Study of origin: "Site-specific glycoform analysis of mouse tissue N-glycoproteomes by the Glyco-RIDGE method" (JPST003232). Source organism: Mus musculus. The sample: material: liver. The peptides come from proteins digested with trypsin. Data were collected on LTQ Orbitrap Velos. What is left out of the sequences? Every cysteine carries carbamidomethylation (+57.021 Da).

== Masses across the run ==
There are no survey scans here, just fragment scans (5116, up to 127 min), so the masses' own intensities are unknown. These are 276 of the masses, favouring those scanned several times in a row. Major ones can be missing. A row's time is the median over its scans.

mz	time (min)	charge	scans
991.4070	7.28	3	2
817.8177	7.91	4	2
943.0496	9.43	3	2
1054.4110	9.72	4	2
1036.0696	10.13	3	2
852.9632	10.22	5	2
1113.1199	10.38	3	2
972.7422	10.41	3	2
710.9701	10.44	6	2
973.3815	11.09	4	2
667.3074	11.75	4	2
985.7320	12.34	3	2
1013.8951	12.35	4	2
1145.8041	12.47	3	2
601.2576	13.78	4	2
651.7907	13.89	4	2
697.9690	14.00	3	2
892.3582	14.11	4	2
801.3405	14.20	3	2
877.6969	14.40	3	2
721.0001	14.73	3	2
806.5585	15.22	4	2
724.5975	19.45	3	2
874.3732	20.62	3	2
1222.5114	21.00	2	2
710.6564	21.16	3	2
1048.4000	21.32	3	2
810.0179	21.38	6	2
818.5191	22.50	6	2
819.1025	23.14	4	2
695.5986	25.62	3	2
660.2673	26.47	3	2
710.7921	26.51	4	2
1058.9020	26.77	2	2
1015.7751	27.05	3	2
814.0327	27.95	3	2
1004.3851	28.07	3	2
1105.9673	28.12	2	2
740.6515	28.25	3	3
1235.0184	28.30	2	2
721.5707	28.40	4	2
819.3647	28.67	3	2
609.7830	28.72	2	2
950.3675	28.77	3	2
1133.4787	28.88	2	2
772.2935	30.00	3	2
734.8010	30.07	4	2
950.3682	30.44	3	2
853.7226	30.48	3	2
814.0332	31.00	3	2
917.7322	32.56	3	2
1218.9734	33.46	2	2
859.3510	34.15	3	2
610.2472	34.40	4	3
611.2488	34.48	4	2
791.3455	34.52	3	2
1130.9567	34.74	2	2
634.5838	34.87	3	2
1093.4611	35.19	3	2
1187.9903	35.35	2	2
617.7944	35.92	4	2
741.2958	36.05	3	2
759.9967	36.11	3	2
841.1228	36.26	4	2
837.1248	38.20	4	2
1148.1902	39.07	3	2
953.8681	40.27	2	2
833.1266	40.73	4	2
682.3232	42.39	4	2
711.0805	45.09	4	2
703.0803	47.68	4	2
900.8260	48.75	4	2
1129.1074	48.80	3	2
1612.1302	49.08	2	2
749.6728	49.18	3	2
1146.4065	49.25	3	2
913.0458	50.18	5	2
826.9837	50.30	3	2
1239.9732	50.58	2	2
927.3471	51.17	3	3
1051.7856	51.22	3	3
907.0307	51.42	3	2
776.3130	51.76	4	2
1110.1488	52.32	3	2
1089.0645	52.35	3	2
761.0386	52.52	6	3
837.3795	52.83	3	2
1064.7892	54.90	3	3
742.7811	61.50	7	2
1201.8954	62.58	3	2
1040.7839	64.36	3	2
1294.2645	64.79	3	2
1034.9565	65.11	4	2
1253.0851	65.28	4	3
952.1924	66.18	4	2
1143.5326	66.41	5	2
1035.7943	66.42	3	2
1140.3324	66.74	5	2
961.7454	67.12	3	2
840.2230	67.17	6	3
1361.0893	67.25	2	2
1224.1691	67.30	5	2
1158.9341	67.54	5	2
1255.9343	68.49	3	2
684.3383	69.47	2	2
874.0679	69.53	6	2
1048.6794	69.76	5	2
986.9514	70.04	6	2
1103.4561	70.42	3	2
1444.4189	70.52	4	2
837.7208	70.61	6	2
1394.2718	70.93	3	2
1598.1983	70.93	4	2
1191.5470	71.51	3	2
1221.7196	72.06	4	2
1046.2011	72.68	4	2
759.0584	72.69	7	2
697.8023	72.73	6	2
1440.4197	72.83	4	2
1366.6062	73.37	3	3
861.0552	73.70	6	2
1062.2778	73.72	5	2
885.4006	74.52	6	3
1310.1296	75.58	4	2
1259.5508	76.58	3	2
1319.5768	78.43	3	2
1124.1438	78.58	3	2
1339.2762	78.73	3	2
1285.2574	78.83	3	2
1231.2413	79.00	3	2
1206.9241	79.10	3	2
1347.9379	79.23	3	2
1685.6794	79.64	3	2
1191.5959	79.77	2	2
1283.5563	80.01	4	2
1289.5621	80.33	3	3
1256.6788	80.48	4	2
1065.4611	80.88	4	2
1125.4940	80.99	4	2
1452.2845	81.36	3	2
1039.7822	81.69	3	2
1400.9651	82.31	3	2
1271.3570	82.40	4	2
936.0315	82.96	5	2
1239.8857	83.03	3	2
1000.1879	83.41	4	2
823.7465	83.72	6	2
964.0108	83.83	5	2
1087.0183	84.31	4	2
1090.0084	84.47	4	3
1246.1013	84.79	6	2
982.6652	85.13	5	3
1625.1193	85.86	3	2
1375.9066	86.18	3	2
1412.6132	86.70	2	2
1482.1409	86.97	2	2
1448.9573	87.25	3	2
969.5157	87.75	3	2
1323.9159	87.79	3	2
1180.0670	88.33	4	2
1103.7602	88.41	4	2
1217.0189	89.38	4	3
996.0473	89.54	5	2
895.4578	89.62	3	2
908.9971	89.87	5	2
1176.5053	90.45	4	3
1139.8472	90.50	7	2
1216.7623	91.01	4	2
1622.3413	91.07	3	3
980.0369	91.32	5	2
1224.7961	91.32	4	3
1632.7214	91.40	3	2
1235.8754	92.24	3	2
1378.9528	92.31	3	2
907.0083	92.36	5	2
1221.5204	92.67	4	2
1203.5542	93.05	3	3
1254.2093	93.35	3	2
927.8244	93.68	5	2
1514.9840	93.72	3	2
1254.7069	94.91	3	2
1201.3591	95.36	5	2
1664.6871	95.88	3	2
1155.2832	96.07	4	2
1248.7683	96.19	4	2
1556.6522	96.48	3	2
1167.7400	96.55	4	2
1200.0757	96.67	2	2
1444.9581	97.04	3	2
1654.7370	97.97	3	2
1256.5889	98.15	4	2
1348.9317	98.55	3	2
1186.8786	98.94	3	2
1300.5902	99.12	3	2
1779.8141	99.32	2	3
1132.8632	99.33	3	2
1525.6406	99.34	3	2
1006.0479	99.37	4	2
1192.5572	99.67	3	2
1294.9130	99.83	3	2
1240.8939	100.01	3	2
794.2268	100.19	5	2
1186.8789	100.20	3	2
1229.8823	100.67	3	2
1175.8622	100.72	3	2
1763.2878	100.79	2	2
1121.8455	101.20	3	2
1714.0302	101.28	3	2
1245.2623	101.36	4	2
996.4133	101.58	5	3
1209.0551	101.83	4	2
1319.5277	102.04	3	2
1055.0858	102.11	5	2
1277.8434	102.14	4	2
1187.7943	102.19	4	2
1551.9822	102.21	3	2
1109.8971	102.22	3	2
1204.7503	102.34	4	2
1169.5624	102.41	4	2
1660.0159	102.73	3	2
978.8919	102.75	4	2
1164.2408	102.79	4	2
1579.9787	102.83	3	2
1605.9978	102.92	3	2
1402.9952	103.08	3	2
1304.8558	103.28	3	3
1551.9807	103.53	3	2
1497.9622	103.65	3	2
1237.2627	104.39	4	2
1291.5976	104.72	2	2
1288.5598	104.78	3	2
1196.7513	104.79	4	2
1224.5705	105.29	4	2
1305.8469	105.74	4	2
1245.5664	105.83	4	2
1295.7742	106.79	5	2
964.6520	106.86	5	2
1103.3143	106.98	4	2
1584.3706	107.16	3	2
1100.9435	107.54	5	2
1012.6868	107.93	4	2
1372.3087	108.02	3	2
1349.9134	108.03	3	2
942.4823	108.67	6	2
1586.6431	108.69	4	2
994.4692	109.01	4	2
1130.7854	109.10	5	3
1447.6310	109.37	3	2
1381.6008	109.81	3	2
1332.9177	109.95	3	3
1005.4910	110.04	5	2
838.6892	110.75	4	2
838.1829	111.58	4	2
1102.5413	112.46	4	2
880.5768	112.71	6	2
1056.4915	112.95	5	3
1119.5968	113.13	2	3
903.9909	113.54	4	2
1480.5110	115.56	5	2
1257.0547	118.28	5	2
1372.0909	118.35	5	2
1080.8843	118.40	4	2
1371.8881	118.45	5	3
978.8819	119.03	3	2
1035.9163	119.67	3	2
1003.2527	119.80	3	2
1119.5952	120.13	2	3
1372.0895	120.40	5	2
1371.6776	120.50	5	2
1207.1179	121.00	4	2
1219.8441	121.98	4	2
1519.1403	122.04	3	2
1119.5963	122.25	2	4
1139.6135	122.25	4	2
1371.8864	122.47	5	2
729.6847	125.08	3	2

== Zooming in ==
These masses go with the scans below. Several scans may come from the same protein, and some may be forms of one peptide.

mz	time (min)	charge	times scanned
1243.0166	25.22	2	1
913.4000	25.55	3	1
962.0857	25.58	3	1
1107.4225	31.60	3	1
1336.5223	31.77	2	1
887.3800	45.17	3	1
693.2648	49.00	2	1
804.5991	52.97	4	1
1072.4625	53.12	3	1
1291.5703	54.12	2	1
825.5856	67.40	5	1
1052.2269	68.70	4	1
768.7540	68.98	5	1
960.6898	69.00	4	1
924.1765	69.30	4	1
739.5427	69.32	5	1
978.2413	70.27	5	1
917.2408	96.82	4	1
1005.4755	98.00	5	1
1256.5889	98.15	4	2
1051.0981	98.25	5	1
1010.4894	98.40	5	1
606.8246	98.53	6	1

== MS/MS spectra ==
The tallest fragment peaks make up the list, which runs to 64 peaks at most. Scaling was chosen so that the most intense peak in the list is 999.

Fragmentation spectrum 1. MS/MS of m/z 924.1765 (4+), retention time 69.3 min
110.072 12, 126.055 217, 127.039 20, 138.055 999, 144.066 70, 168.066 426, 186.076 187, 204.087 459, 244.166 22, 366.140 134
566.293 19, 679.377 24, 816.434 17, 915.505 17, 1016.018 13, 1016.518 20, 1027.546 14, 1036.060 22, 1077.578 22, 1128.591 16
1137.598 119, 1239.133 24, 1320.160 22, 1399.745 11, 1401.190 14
Candidates, best first:
1. SLLDHLHVGVGRDN[Glycan:HexNAc4Hex5]VSQPK, probability 90%
Protein: Metal cation symporter ZIP14 (Slc39a14, Q75N73)
Annotation: imm H at 110.072, HexNAc fragment at 138.055, HexNAc fragment at 144.066, HexNAc-2H2O at 168.066, HexNAc-H2O at 186.076, HexNAc at 204.087, y2+ at 244.166, HexHexNAc at 366.140, b5+ at 566.293, b6+ at 679.377, b7+ at 816.434, b8+ at 915.505, Y0++ at 1036.060, Y1++ at 1137.598, Y2++ at 1239.133, Y3++ at 1320.160, b13+ at 1399.745, Y4++ at 1401.190

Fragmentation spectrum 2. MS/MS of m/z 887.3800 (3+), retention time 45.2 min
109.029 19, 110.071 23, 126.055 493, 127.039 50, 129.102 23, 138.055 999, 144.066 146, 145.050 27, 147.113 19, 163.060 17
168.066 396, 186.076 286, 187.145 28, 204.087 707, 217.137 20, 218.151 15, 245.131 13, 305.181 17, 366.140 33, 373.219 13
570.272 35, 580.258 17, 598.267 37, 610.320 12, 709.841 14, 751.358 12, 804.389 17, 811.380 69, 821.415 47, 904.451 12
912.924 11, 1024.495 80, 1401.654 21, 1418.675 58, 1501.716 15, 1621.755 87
Candidates, best first:
1. IMESHPNGTFSAK, glycosylated (about 1241 Da of glycan, composition uncertain), probability 90%
Protein: Immunoglobulin heavy constant mu (Ighm, P01872)
Annotation: imm H at 110.071, y1-H2O+ at 129.102, HexNAc fragment at 138.055, HexNAc fragment at 144.066, y1+ at 147.113, HexNAc-2H2O at 168.066, HexNAc-H2O at 186.076, HexNAc at 204.087, a2+ at 217.137, y2+ at 218.151, b2+ at 245.131, y3+ at 305.181, HexHexNAc at 366.140, a5+ at 570.272, b5-H2O+ at 580.258, b5+ at 598.267, y6+ at 610.320, Y0++ at 709.841, y8-NH3+ at 804.389, Y1++ at 811.380, y8+ at 821.415, Y2++ at 912.924, Y0+ at 1418.675, Y1+ at 1621.755

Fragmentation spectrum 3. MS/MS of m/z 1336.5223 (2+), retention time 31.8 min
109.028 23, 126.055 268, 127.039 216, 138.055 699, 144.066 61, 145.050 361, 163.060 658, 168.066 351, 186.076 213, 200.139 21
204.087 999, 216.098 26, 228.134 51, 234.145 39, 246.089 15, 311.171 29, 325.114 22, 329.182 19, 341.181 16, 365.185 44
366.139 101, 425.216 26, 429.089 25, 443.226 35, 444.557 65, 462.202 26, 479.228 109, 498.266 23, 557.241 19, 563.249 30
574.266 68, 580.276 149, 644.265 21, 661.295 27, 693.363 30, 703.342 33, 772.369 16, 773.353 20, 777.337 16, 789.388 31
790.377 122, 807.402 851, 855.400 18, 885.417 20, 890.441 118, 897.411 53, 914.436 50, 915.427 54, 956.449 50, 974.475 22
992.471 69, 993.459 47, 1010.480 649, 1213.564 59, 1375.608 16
Candidates, best first:
1. NLTNMSK and an N-glycan of composition HexNAc2Hex9 (+1864.634 Da), position not fixed by the fragments, probability 90%
Protein: Inter-alpha-trypsin inhibitor heavy chain H1 (Itih1, Q61702)
Annotation: HexNAc fragment at 138.055, HexNAc fragment at 144.066, HexNAc-2H2O at 168.066, HexNAc-H2O at 186.076, a2+ at 200.139, HexNAc at 204.087, internal TN at 216.098, b2+ at 228.134, y2+ at 234.145, internal NM at 246.089, b3-H2O+ at 311.171, b3+ at 329.182, y3+ at 365.185, HexHexNAc at 366.139, b4-H2O+ at 425.216, b4+ at 443.226, y4-NH3+ at 462.202, y4+ at 479.228, b5-NH3+ at 557.241, y5-NH3+ at 563.249, b5+ at 574.266, y5+ at 580.276, b6-NH3+ at 644.265, b6+ at 661.295, y6+ at 693.363, Y0+ at 807.402, Y1+ at 1010.480, Y2+ at 1213.564, Y3+ at 1375.608

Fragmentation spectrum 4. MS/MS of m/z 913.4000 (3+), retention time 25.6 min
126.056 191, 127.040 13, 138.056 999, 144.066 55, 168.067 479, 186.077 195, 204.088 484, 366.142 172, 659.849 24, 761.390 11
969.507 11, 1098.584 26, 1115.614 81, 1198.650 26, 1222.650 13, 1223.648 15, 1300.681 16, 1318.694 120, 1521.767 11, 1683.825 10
Candidates, best first: no confident match

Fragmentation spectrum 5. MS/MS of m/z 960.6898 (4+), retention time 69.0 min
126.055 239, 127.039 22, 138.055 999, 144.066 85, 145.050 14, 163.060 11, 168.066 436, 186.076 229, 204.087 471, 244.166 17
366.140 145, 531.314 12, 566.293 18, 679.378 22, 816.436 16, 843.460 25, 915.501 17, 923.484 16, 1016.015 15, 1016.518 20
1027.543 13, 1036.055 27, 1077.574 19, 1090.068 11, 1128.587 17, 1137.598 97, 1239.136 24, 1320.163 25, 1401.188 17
Candidates, best first:
1. SLLDHLHVGVGRDNVSQPK with an N-glycan of about 1769 Da, composition not settled, probability 90%
Protein: Metal cation symporter ZIP14 (Slc39a14, Q75N73)
Annotation: HexNAc fragment at 138.055, HexNAc fragment at 144.066, HexNAc-2H2O at 168.066, HexNAc-H2O at 186.076, HexNAc at 204.087, y2+ at 244.166, HexHexNAc at 366.140, b5+ at 566.293, b6+ at 679.378, b7+ at 816.436, b8+ at 915.501, Y0++ at 1036.055, Y1++ at 1137.598, Y2++ at 1239.136, Y3++ at 1320.163, Y4++ at 1401.188

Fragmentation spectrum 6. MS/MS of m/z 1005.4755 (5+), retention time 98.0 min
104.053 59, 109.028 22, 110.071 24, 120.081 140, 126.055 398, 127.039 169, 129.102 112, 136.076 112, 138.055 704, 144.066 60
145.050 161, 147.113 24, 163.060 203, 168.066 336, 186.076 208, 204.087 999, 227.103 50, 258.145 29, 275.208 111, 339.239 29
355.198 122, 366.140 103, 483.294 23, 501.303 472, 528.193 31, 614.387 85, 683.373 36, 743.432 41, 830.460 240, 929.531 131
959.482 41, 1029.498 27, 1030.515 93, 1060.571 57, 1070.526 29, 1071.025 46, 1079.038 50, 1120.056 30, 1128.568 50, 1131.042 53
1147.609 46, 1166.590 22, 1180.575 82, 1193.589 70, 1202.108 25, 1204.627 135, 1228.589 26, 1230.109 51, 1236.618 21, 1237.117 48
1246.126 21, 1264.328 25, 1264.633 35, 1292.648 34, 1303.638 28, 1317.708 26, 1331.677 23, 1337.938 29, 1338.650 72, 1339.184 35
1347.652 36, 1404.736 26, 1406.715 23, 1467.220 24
Candidates, best first: unknown

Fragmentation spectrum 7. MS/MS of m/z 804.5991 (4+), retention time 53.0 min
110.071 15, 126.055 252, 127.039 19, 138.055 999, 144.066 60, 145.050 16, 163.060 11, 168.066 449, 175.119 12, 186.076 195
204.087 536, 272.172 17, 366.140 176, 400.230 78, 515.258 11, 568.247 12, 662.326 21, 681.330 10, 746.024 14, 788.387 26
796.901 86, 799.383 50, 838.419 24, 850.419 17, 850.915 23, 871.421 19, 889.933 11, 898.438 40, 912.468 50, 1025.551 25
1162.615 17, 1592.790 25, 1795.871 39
Candidates, best first:
1. N[Glycan:HexNAc4Hex5]STQHIIHFDQPR, probability 90%
Protein: Neprilysin (Mme, Q61391)
Annotation: imm H at 110.071, HexNAc fragment at 138.055, HexNAc fragment at 144.066, HexNAc-2H2O at 168.066, y1+ at 175.119, HexNAc-H2O at 186.076, HexNAc at 204.087, y2+ at 272.172, HexHexNAc at 366.140, y3+ at 400.230, y4+ at 515.258, b5+ at 568.247, y5+ at 662.326, b6+ at 681.330, Y0++ at 796.901, y6+ at 799.383, Y1++ at 898.438, y7+ at 912.468, y8+ at 1025.551, y9+ at 1162.615, Y0+ at 1592.790, Y1+ at 1795.871

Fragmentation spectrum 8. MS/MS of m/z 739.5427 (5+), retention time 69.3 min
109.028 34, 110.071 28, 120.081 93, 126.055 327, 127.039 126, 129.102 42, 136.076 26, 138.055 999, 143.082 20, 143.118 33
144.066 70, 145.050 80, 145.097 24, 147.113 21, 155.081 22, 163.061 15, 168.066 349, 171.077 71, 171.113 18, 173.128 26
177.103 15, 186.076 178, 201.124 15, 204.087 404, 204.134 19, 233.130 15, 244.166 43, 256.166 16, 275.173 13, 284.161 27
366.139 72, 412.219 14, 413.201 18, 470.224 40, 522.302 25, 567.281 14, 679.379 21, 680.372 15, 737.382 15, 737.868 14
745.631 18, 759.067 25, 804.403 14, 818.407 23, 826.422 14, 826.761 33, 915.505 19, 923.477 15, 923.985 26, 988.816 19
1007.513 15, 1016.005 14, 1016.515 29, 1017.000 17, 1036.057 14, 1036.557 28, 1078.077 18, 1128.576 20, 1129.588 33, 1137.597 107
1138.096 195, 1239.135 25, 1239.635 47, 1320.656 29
Candidates, best first:
1. SLLDHLHVGVGRDN[Glycan:HexNAc4Hex5]VSQPK, probability 90%
Protein: Metal cation symporter ZIP14 (Slc39a14, Q75N73)
Annotation: imm H at 110.071, y1-H2O+ at 129.102, HexNAc fragment at 138.055, HexNAc fragment at 144.066, y1+ at 147.113, HexNAc-2H2O at 168.066, a2+ at 173.128, HexNAc-H2O at 186.076, b2+ at 201.124, HexNAc at 204.087, y2+ at 244.166, internal VGV at 256.166, HexHexNAc at 366.139, internal VSQP at 412.219, b6+ at 679.379, Y2+++ at 826.422, Y2+++ iso1 at 826.761, b8+ at 915.505, Y0++ at 1036.057, Y0++ iso1 at 1036.557, Y1++ at 1137.597, Y1++ iso1 at 1138.096, Y2++ at 1239.135, Y2++ iso1 at 1239.635

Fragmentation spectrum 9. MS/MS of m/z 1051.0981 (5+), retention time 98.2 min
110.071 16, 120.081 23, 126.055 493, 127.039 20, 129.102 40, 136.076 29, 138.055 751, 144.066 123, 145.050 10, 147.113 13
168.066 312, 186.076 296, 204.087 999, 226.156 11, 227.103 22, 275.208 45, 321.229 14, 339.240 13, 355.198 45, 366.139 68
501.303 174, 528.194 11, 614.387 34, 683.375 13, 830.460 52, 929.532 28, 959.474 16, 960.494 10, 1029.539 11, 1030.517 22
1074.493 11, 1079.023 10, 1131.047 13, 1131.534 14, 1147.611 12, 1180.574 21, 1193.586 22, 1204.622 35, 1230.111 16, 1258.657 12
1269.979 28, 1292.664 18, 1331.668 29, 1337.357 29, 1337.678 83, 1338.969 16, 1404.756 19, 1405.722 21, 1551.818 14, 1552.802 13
Candidates, best first: no confident match

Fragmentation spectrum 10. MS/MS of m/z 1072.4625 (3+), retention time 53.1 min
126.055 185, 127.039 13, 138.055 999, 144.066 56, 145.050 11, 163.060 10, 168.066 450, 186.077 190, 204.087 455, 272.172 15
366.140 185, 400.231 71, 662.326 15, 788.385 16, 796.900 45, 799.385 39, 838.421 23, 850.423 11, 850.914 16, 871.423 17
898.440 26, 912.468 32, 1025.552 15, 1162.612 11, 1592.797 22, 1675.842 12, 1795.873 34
Candidates, best first:
1. N[Glycan:HexNAc4Hex5]STQHIIHFDQPR, probability 90%
Protein: Neprilysin (Mme, Q61391)
Annotation: HexNAc fragment at 138.055, HexNAc fragment at 144.066, HexNAc-2H2O at 168.066, HexNAc-H2O at 186.077, HexNAc at 204.087, y2+ at 272.172, HexHexNAc at 366.140, y3+ at 400.231, y5+ at 662.326, Y0++ at 796.900, y6+ at 799.385, Y1++ at 898.440, y7+ at 912.468, y8+ at 1025.552, y9+ at 1162.612, Y0+ at 1592.797, Y1+ at 1795.873

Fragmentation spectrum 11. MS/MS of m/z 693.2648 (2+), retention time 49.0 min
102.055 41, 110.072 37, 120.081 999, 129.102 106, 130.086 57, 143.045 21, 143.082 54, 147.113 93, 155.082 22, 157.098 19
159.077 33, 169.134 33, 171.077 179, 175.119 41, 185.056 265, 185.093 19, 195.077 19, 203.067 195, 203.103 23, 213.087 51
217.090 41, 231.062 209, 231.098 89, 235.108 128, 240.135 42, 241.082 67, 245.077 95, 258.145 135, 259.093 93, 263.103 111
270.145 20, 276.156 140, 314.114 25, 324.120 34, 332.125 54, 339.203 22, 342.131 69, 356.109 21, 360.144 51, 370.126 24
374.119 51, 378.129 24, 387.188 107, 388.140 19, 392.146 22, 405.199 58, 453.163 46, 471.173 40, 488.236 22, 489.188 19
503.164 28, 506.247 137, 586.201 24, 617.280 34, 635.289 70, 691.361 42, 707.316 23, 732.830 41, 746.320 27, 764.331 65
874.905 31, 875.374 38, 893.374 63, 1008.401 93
Candidates, best first:
1. DDFDEEETEEK, probability 99%
Protein: Nucleophosmin (Npm1, Q61937)
Annotation: imm E at 102.055, imm F at 120.081, y1-H2O+ at 129.102, y1-NH3+ at 130.086, y1+ at 147.113, a2+ at 203.067, internal ET-CO at 203.103, internal ET-H2O at 213.087, b2+ at 231.062, internal ET at 231.098, internal DF-CO at 235.108, internal EE-H2O at 241.082, internal DE at 245.077, y2-H2O+ at 258.145, internal EE at 259.093, internal DF at 263.103, y2+ at 276.156, internal DEE-H2O at 356.109, internal DEE at 374.119, b3+ at 378.129, y3-H2O+ at 387.188, internal FDE at 392.146, y3+ at 405.199, y4-H2O+ at 488.236, internal DEEE at 503.164, y4+ at 506.247, y5-H2O+ at 617.280, y5+ at 635.289, y6-H2O+ at 746.320, y6+ at 764.331, y7+ at 893.374, y8+ at 1008.401

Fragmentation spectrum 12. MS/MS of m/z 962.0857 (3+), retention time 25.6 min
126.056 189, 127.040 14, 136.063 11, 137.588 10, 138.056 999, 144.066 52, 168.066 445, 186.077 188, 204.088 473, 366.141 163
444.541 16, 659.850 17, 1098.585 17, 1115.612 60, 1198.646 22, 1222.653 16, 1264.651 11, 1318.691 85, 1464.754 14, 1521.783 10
Candidates, best first: none found

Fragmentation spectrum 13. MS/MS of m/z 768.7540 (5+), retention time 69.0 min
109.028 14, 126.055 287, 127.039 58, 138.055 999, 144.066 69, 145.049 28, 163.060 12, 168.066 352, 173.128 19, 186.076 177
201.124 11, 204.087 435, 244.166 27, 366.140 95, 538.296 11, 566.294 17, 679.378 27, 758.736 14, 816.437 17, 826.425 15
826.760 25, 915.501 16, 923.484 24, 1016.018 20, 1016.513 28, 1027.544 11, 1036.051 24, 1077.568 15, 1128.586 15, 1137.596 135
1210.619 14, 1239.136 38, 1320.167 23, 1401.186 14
Candidates, best first:
1. SLLDHLHVGVGRDN[Glycan:HexNAc4Hex5Fuc1]VSQPK, probability 90%
Protein: Metal cation symporter ZIP14 (Slc39a14, Q75N73)
Annotation: HexNAc fragment at 138.055, HexNAc fragment at 144.066, HexNAc-2H2O at 168.066, a2+ at 173.128, HexNAc-H2O at 186.076, b2+ at 201.124, HexNAc at 204.087, y2+ at 244.166, HexHexNAc at 366.140, b15+++ at 538.296, b5+ at 566.294, b6+ at 679.378, Y1+++ at 758.736, b7+ at 816.437, Y2+++ at 826.425, Y2+++ iso1 at 826.760, b8+ at 915.501, Y0++ at 1036.051, Y1++ at 1137.596, Y1+Fuc++ at 1210.619, Y2++ at 1239.136, Y3++ at 1320.167, Y4++ at 1401.186

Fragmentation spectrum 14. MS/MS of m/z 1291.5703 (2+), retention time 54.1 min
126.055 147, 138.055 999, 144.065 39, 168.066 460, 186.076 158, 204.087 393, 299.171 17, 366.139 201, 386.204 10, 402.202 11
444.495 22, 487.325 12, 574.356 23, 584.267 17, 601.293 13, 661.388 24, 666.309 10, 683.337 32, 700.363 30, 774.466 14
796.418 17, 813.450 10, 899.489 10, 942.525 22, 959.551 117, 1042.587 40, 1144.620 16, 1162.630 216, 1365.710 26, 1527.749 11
Candidates, best first:
1. AN[Glycan:HexNAc4Hex5]LSSQVLK, probability 90%
Protein: Inter-alpha-trypsin inhibitor heavy chain H1 (Itih1, Q61702)
Annotation: HexNAc fragment at 138.055, HexNAc fragment at 144.065, HexNAc-2H2O at 168.066, HexNAc-H2O at 186.076, HexNAc at 204.087, b3+ at 299.171, HexHexNAc at 366.139, b4+ at 386.204, internal NLSS at 402.202, y4+ at 487.325, y5+ at 574.356, b6-NH3+ at 584.267, b6+ at 601.293, y6+ at 661.388, b7-NH3+ at 683.337, b7+ at 700.363, y7+ at 774.466, b8-NH3+ at 796.418, b8+ at 813.450, Y0+ at 959.551, Y1+ at 1162.630, Y2+ at 1365.710

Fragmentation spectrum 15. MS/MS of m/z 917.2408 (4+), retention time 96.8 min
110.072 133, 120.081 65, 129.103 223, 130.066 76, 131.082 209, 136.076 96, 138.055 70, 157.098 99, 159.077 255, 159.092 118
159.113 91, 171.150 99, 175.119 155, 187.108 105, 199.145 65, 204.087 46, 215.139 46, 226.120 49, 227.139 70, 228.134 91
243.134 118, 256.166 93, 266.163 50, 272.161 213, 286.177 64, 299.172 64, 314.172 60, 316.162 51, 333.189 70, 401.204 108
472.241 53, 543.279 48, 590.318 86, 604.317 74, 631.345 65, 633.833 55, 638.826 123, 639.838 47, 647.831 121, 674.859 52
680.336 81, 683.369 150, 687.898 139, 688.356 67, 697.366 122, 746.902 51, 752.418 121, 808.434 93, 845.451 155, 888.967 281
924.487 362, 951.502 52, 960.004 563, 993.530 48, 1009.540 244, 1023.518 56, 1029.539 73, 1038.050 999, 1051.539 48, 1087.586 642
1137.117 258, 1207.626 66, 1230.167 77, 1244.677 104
Candidates, best first:
1. SALEAAHKGWGVSVVVGVAASGEEISTRPFQLVTGR, probability 99%
Protein: Alcohol dehydrogenase class-3 (Adh5, P28474)
Annotation: imm H at 110.072, imm F at 120.081, internal GV-CO at 129.103, a2+ at 131.082, internal GV at 157.098, b2+ at 159.077, imm W at 159.092, internal VS-CO at 159.113, internal VV-CO at 171.150, y1+ at 175.119, internal VS at 187.108, internal VV at 199.145, internal LE-CO at 215.139, internal GVA at 228.134, internal LE at 243.134, internal VVG at 256.166, internal HK at 266.163, b3+ at 272.161, internal VSV at 286.177, internal GVAA at 299.172, internal ALE at 314.172, y3-NH3+ at 316.162, y3+ at 333.189, b4+ at 401.204, b5+ at 472.241, b6+ at 543.279, b12++ at 604.317, b13-H2O++ at 638.826, b13++ at 647.831, b7+ at 680.336, y12++ at 687.898, b14-H2O++ at 688.356, b14++ at 697.366, b15++ at 746.902, y13++ at 752.418, b8+ at 808.434, y15++ at 845.451, y16++ at 888.967, y17++ at 924.487, y18++ at 960.004, y19++ at 1009.540, y20-NH3++ at 1029.539, y20++ at 1038.050, b10+ at 1051.539, y21++ at 1087.586, y22++ at 1137.117, b12+ at 1207.626, y24++ at 1230.167, y11-NH3+ at 1244.677

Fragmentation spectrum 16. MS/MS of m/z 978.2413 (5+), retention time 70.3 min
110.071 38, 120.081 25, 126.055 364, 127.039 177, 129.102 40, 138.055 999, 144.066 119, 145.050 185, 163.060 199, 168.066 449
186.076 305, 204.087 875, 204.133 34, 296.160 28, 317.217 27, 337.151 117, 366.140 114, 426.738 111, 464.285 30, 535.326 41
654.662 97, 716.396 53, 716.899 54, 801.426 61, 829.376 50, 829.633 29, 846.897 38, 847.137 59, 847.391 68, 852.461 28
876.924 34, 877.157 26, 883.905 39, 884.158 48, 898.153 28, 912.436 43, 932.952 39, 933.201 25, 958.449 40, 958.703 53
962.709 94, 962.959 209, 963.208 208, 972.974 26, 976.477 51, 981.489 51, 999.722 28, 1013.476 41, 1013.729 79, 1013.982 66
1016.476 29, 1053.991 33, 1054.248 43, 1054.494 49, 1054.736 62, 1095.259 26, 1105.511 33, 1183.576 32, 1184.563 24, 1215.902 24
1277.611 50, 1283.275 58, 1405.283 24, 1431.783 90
Candidates, best first:
1. ERVVRPDSELGERPPEDNQSFQYDHEAFLGK, glycosylated (about 1241 Da of glycan, composition uncertain), taking the precursor as the M+1 isotope peak, probability 90%
Protein: Reticulocalbin-1 (Rcn1, Q05186)
Annotation: imm H at 110.071, imm F at 120.081, y1-H2O+ at 129.102, HexNAc fragment at 138.055, HexNAc fragment at 144.066, HexNAc-2H2O at 168.066, HexNAc-H2O at 186.076, HexNAc at 204.087, y2+ at 204.133, y3+ at 317.217, HexHexNAc at 366.140, b7++ at 426.738, y4+ at 464.285, y5+ at 535.326, b17+++ at 654.662, y7+ at 801.426, b7+ at 852.461, Y1++++ at 962.709, Y1++++ iso1 at 962.959, Y1++++ iso2 at 963.208, b17-NH3++ at 972.974, b17++ at 981.489, Y2++++ at 1013.476, Y2++++ iso1 at 1013.729, Y2++++ iso2 at 1013.982, Y3++++ at 1053.991, Y3++++ iso1 at 1054.248, y27+++ at 1054.494, Y1+++ at 1283.275

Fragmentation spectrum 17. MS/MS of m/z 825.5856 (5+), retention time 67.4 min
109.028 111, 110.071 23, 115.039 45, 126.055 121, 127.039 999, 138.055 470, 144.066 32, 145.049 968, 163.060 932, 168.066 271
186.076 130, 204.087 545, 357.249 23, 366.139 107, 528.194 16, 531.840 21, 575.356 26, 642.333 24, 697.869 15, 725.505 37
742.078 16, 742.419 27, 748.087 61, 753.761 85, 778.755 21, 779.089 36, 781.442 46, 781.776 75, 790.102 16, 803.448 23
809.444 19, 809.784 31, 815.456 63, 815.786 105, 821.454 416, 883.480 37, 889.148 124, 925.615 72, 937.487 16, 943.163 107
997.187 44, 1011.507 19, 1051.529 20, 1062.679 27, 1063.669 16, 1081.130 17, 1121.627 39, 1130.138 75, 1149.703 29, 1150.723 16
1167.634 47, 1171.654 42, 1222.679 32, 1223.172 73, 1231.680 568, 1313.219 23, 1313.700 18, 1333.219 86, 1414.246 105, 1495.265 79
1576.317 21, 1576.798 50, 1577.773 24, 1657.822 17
Candidates, best first:
1. WDRIAPASN[Glycan:HexNAc2Hex9]VSHTVVLRPLK, probability 90%
Protein: Translocon-associated protein subunit beta (Ssr2, Q9CPW5)
Annotation: imm H at 110.071, HexNAc fragment at 138.055, HexNAc fragment at 144.066, HexNAc-2H2O at 168.066, HexNAc-H2O at 186.076, HexNAc at 204.087, y3+ at 357.249, HexHexNAc at 366.139, Hex2HexNAc at 528.194, y9++ at 531.840, y10++ at 575.356, b5+ at 642.333, y6+ at 725.505, Y0+++ at 753.761, Y1+++ at 821.454, Y2+++ at 889.148, y8+ at 925.615, Y3+++ at 943.163, Y4+++ at 997.187, b9+ at 1011.507, y9+ at 1062.679, Y0++ at 1130.138, y10+ at 1149.703, Y1++ at 1231.680, Y2++ at 1333.219, Y3++ at 1414.246, Y4++ at 1495.265

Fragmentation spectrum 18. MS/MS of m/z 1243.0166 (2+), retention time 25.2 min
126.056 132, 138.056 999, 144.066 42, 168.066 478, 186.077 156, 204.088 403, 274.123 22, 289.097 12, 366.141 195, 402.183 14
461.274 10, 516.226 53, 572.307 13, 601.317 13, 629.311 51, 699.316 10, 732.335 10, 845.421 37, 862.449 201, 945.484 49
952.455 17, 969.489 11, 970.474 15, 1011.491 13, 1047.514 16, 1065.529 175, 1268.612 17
Candidates, best first:
1. ICQN[Glycan:HexNAc4Hex5]LSK, probability 90%
Protein: Vitamin D-binding protein (Gc, P21614)
Annotation: HexNAc fragment at 138.056, HexNAc fragment at 144.066, HexNAc-2H2O at 168.066, HexNAc-H2O at 186.077, HexNAc at 204.088, b2+ at 274.123, internal CQ at 289.097, HexHexNAc at 366.141, b3+ at 402.183, y4+ at 461.274, b4+ at 516.226, y5-NH3+ at 572.307, a5+ at 601.317, b5+ at 629.311, b6-NH3+ at 699.316, y6-NH3+ at 732.335, Y0+ at 862.449, Y1+ at 1065.529, Y2+ at 1268.612

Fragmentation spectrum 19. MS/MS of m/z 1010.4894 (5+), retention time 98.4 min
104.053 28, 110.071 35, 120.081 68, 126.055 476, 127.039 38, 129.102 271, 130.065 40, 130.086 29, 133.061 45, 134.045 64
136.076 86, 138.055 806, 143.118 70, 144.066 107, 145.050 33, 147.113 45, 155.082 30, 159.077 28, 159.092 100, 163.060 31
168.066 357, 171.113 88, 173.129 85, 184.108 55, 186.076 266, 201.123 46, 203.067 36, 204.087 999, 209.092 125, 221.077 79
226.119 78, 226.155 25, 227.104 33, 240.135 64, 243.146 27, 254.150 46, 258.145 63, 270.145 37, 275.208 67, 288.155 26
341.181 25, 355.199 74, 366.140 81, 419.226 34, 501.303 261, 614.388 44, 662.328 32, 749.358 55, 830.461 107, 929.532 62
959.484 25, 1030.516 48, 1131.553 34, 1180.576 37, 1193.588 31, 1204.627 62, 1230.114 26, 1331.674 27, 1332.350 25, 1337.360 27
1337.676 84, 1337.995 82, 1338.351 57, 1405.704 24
Candidates, best first: no peptide assigned

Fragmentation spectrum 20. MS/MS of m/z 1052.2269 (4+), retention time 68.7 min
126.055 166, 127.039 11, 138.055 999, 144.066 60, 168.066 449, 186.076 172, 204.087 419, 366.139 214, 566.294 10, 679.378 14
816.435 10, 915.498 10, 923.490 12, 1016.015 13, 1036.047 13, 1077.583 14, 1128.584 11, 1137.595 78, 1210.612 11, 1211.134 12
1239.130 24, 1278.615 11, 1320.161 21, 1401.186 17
Candidates, best first:
1. SLLDHLHVGVGRDN[Glycan:HexNAc5Hex6Fuc1]VSQPK with an M+1 precursor, probability 90%
Protein: Metal cation symporter ZIP14 (Slc39a14, Q75N73)
Annotation: HexNAc fragment at 138.055, HexNAc fragment at 144.066, HexNAc-2H2O at 168.066, HexNAc-H2O at 186.076, HexNAc at 204.087, HexHexNAc at 366.139, b5+ at 566.294, b6+ at 679.378, b7+ at 816.435, b8+ at 915.498, Y0++ at 1036.047, Y1++ at 1137.595, Y1+Fuc++ at 1210.612, Y2++ at 1239.130, Y3++ at 1320.161, Y4++ at 1401.186

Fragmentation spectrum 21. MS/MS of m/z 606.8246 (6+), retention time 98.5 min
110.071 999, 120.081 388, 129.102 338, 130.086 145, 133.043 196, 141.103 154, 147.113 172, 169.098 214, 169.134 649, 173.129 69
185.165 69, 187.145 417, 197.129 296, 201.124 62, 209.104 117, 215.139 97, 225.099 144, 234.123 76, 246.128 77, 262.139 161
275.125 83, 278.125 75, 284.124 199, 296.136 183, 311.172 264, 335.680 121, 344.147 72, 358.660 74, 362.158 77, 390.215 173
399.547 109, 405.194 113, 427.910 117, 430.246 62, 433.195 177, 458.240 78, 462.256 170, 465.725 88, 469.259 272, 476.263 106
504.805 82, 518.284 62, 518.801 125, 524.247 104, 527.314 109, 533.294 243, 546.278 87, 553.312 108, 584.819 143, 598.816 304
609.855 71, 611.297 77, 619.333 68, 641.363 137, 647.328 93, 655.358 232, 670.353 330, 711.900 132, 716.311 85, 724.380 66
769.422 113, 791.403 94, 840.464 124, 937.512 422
Candidates, best first:
1. PVNFKLLSHCLLVTLASHHPADFTPAVHASLDK, probability 90%
Protein: Alpha globin 1 (Hba-a1, Q91VB8)
Annotation: imm H at 110.071, imm F at 120.081, y1-H2O+ at 129.102, y1-NH3+ at 130.086, imm C(cam) at 133.043, internal PA-CO at 141.103, y1+ at 147.113, internal PA at 169.098, a2+ at 169.134, internal LS-CO at 173.129, internal TL-CO at 187.145, b2+ at 197.129, internal LS at 201.124, internal HA at 209.104, internal TL at 215.139, internal SH at 225.099, y2+ at 262.139, internal HH at 275.125, internal ASH-H2O at 278.125, internal PAD at 284.124, internal ASH at 296.136, b3+ at 311.172, y6++ at 335.680, internal SHH-H2O at 344.147, internal SHH at 362.158, internal NFK at 390.215, b10+++ at 399.547, a4+ at 430.246, internal ASHH at 433.195, b4+ at 458.240, y4+ at 462.256, y9++ at 469.259, internal PAVHA at 476.263, b9++ at 518.801, y5+ at 533.294, b10++ at 598.816, b11++ at 655.358, y6+ at 670.353, b12++ at 711.900, y7+ at 769.422, y8+ at 840.464, y9+ at 937.512

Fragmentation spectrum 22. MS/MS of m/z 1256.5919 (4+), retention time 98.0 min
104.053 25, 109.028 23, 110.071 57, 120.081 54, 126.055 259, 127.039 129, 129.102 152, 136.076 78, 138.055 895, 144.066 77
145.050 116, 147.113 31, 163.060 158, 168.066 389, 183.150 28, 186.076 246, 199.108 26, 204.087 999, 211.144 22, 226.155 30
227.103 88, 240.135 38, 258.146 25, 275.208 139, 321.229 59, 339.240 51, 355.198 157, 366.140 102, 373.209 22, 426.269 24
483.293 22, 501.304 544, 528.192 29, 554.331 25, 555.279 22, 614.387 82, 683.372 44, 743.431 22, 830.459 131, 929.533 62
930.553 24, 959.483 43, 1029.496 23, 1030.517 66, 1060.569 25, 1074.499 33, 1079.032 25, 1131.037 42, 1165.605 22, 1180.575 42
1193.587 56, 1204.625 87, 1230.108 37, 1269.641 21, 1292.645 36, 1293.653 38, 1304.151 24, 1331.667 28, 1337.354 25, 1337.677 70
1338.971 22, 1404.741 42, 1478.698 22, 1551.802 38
Candidates, best first:
1. KPLSQEFEAYVN[Glycan:HexNAc2Hex5]ASGEHGIVVFSLGSMVSEIPEKK, probability 90%
Protein: UDP-glucuronosyltransferase 1A1 (Ugt1a1, Q63886) (or a close relative)
Annotation: imm M at 104.053, imm H at 110.071, imm F at 120.081, y1-H2O+ at 129.102, imm Y at 136.076, HexNAc fragment at 138.055, HexNAc fragment at 144.066, y1+ at 147.113, HexNAc-2H2O at 168.066, internal PL-CO at 183.150, HexNAc-H2O at 186.076, internal PE-CO at 199.108, HexNAc at 204.087, internal PL at 211.144, b2+ at 226.155, internal PE at 227.103, internal EK-H2O at 240.135, internal EK at 258.146, y2+ at 275.208, b3-H2O+ at 321.229, b3+ at 339.240, internal PEK at 355.198, HexHexNAc at 366.140, b4+ at 426.269, y4-H2O+ at 483.293, y4+ at 501.304, Hex2HexNAc at 528.192, b5+ at 554.331, internal PLSQE at 555.279, y5+ at 614.387, b6+ at 683.372, y6+ at 743.431, y7+ at 830.459, y8+ at 929.533, b8+ at 959.483, b19++ at 1029.496, b9+ at 1030.517, y9+ at 1060.569, b20++ at 1079.032, y22++ at 1165.605, b10+ at 1193.587, y11+ at 1204.625, Y0+++ at 1269.641, b11+ at 1292.645, b24-NH3++ at 1293.653, Y1+++ at 1337.354, Y1+++ iso1 at 1337.677, y13+ at 1404.741, y14+ at 1551.802

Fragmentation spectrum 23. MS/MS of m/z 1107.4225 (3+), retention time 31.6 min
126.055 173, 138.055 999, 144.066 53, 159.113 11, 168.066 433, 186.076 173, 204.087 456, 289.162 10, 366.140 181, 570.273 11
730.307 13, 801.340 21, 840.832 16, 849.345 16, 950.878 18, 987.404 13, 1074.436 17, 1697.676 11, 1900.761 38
Candidates, best first:
1. SVYN[Glycan:HexNAc4Hex5]CSGEACSGHNR, probability 90%
Protein: Alpha-N-acetylglucosaminidase (Naglu, O88325)
Annotation: HexNAc fragment at 138.055, HexNAc fragment at 144.066, a2+ at 159.113, HexNAc-2H2O at 168.066, HexNAc-H2O at 186.076, HexNAc at 204.087, y2+ at 289.162, HexHexNAc at 366.140, y5+ at 570.273, y6+ at 730.307, y7+ at 801.340, Y0++ at 849.345, Y1++ at 950.878, y9+ at 987.404, y10+ at 1074.436, Y0+ at 1697.676, Y1+ at 1900.761

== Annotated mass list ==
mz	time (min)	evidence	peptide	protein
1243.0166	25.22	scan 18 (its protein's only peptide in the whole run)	ICQN[Glycan:HexNAc4Hex5]LSK	Gc (rests on one peptide)
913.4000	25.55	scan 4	no label	-
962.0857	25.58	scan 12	no label	-
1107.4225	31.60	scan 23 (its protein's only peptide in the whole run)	SVYN[Glycan:HexNAc4Hex5]CSGEACSGHNR	Naglu (rests on one peptide)
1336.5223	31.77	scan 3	NLTNMSK and an N-glycan of composition HexNAc2Hex9 (+1864.634 Da), position not fixed by the fragments	Itih1
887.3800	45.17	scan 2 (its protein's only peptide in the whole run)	IMESHPNGTFSAK carrying about 1241 Da of N-glycan of unsettled composition	Ighm (rests on one peptide)
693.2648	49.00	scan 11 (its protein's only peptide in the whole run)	DDFDEEETEEK	Npm1 (rests on one peptide)
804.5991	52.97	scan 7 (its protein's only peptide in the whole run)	N[Glycan:HexNAc4Hex5]STQHIIHFDQPR	Mme (rests on one peptide)
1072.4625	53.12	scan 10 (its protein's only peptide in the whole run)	N[Glycan:HexNAc4Hex5]STQHIIHFDQPR	Mme (rests on one peptide)
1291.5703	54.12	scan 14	AN[Glycan:HexNAc4Hex5]LSSQVLK	Itih1
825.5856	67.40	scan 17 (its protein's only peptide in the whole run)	WDRIAPASN[Glycan:HexNAc2Hex9]VSHTVVLRPLK	Ssr2 (rests on one peptide)
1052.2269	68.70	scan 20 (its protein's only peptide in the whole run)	SLLDHLHVGVGRDN[Glycan:HexNAc5Hex6Fuc1]VSQPK with an M+1 precursor	Slc39a14 (rests on one peptide)
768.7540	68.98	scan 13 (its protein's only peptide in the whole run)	SLLDHLHVGVGRDN[Glycan:HexNAc4Hex5Fuc1]VSQPK	Slc39a14 (rests on one peptide)
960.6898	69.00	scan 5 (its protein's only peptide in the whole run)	SLLDHLHVGVGRDNVSQPK with an N-glycan of about 1769 Da, composition not settled	Slc39a14 (rests on one peptide)
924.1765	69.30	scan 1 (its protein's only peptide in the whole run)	SLLDHLHVGVGRDN[Glycan:HexNAc4Hex5]VSQPK	Slc39a14 (rests on one peptide)
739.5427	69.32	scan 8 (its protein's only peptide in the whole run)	SLLDHLHVGVGRDN[Glycan:HexNAc4Hex5]VSQPK	Slc39a14 (rests on one peptide)
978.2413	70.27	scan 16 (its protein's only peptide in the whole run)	ERVVRPDSELGERPPEDNQSFQYDHEAFLGK plus an N-glycan near 1241 Da; its composition is open, taking the precursor as the M+1 isotope peak	Rcn1 (rests on one peptide)
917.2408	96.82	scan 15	SALEAAHKGWGVSVVVGVAASGEEISTRPFQLVTGR	Adh5
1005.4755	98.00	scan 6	no label	-
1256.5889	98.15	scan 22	KPLSQEFEAYVN[Glycan:HexNAc2Hex5]ASGEHGIVVFSLGSMVSEIPEKK	Ugt1a1 (or a close relative)
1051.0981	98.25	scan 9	no label	-
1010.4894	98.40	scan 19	no label	-
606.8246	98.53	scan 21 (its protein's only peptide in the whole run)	PVNFKLLSHCLLVTLASHHPADFTPAVHASLDK	Hba-a1 (rests on one peptide)

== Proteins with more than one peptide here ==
- Scans 3 and 14: 2 peptides of Inter-alpha-trypsin inhibitor heavy chain H1 (Itih1, Q61702). These scans cover residues 282-288 and 584-592 of its 907 residues.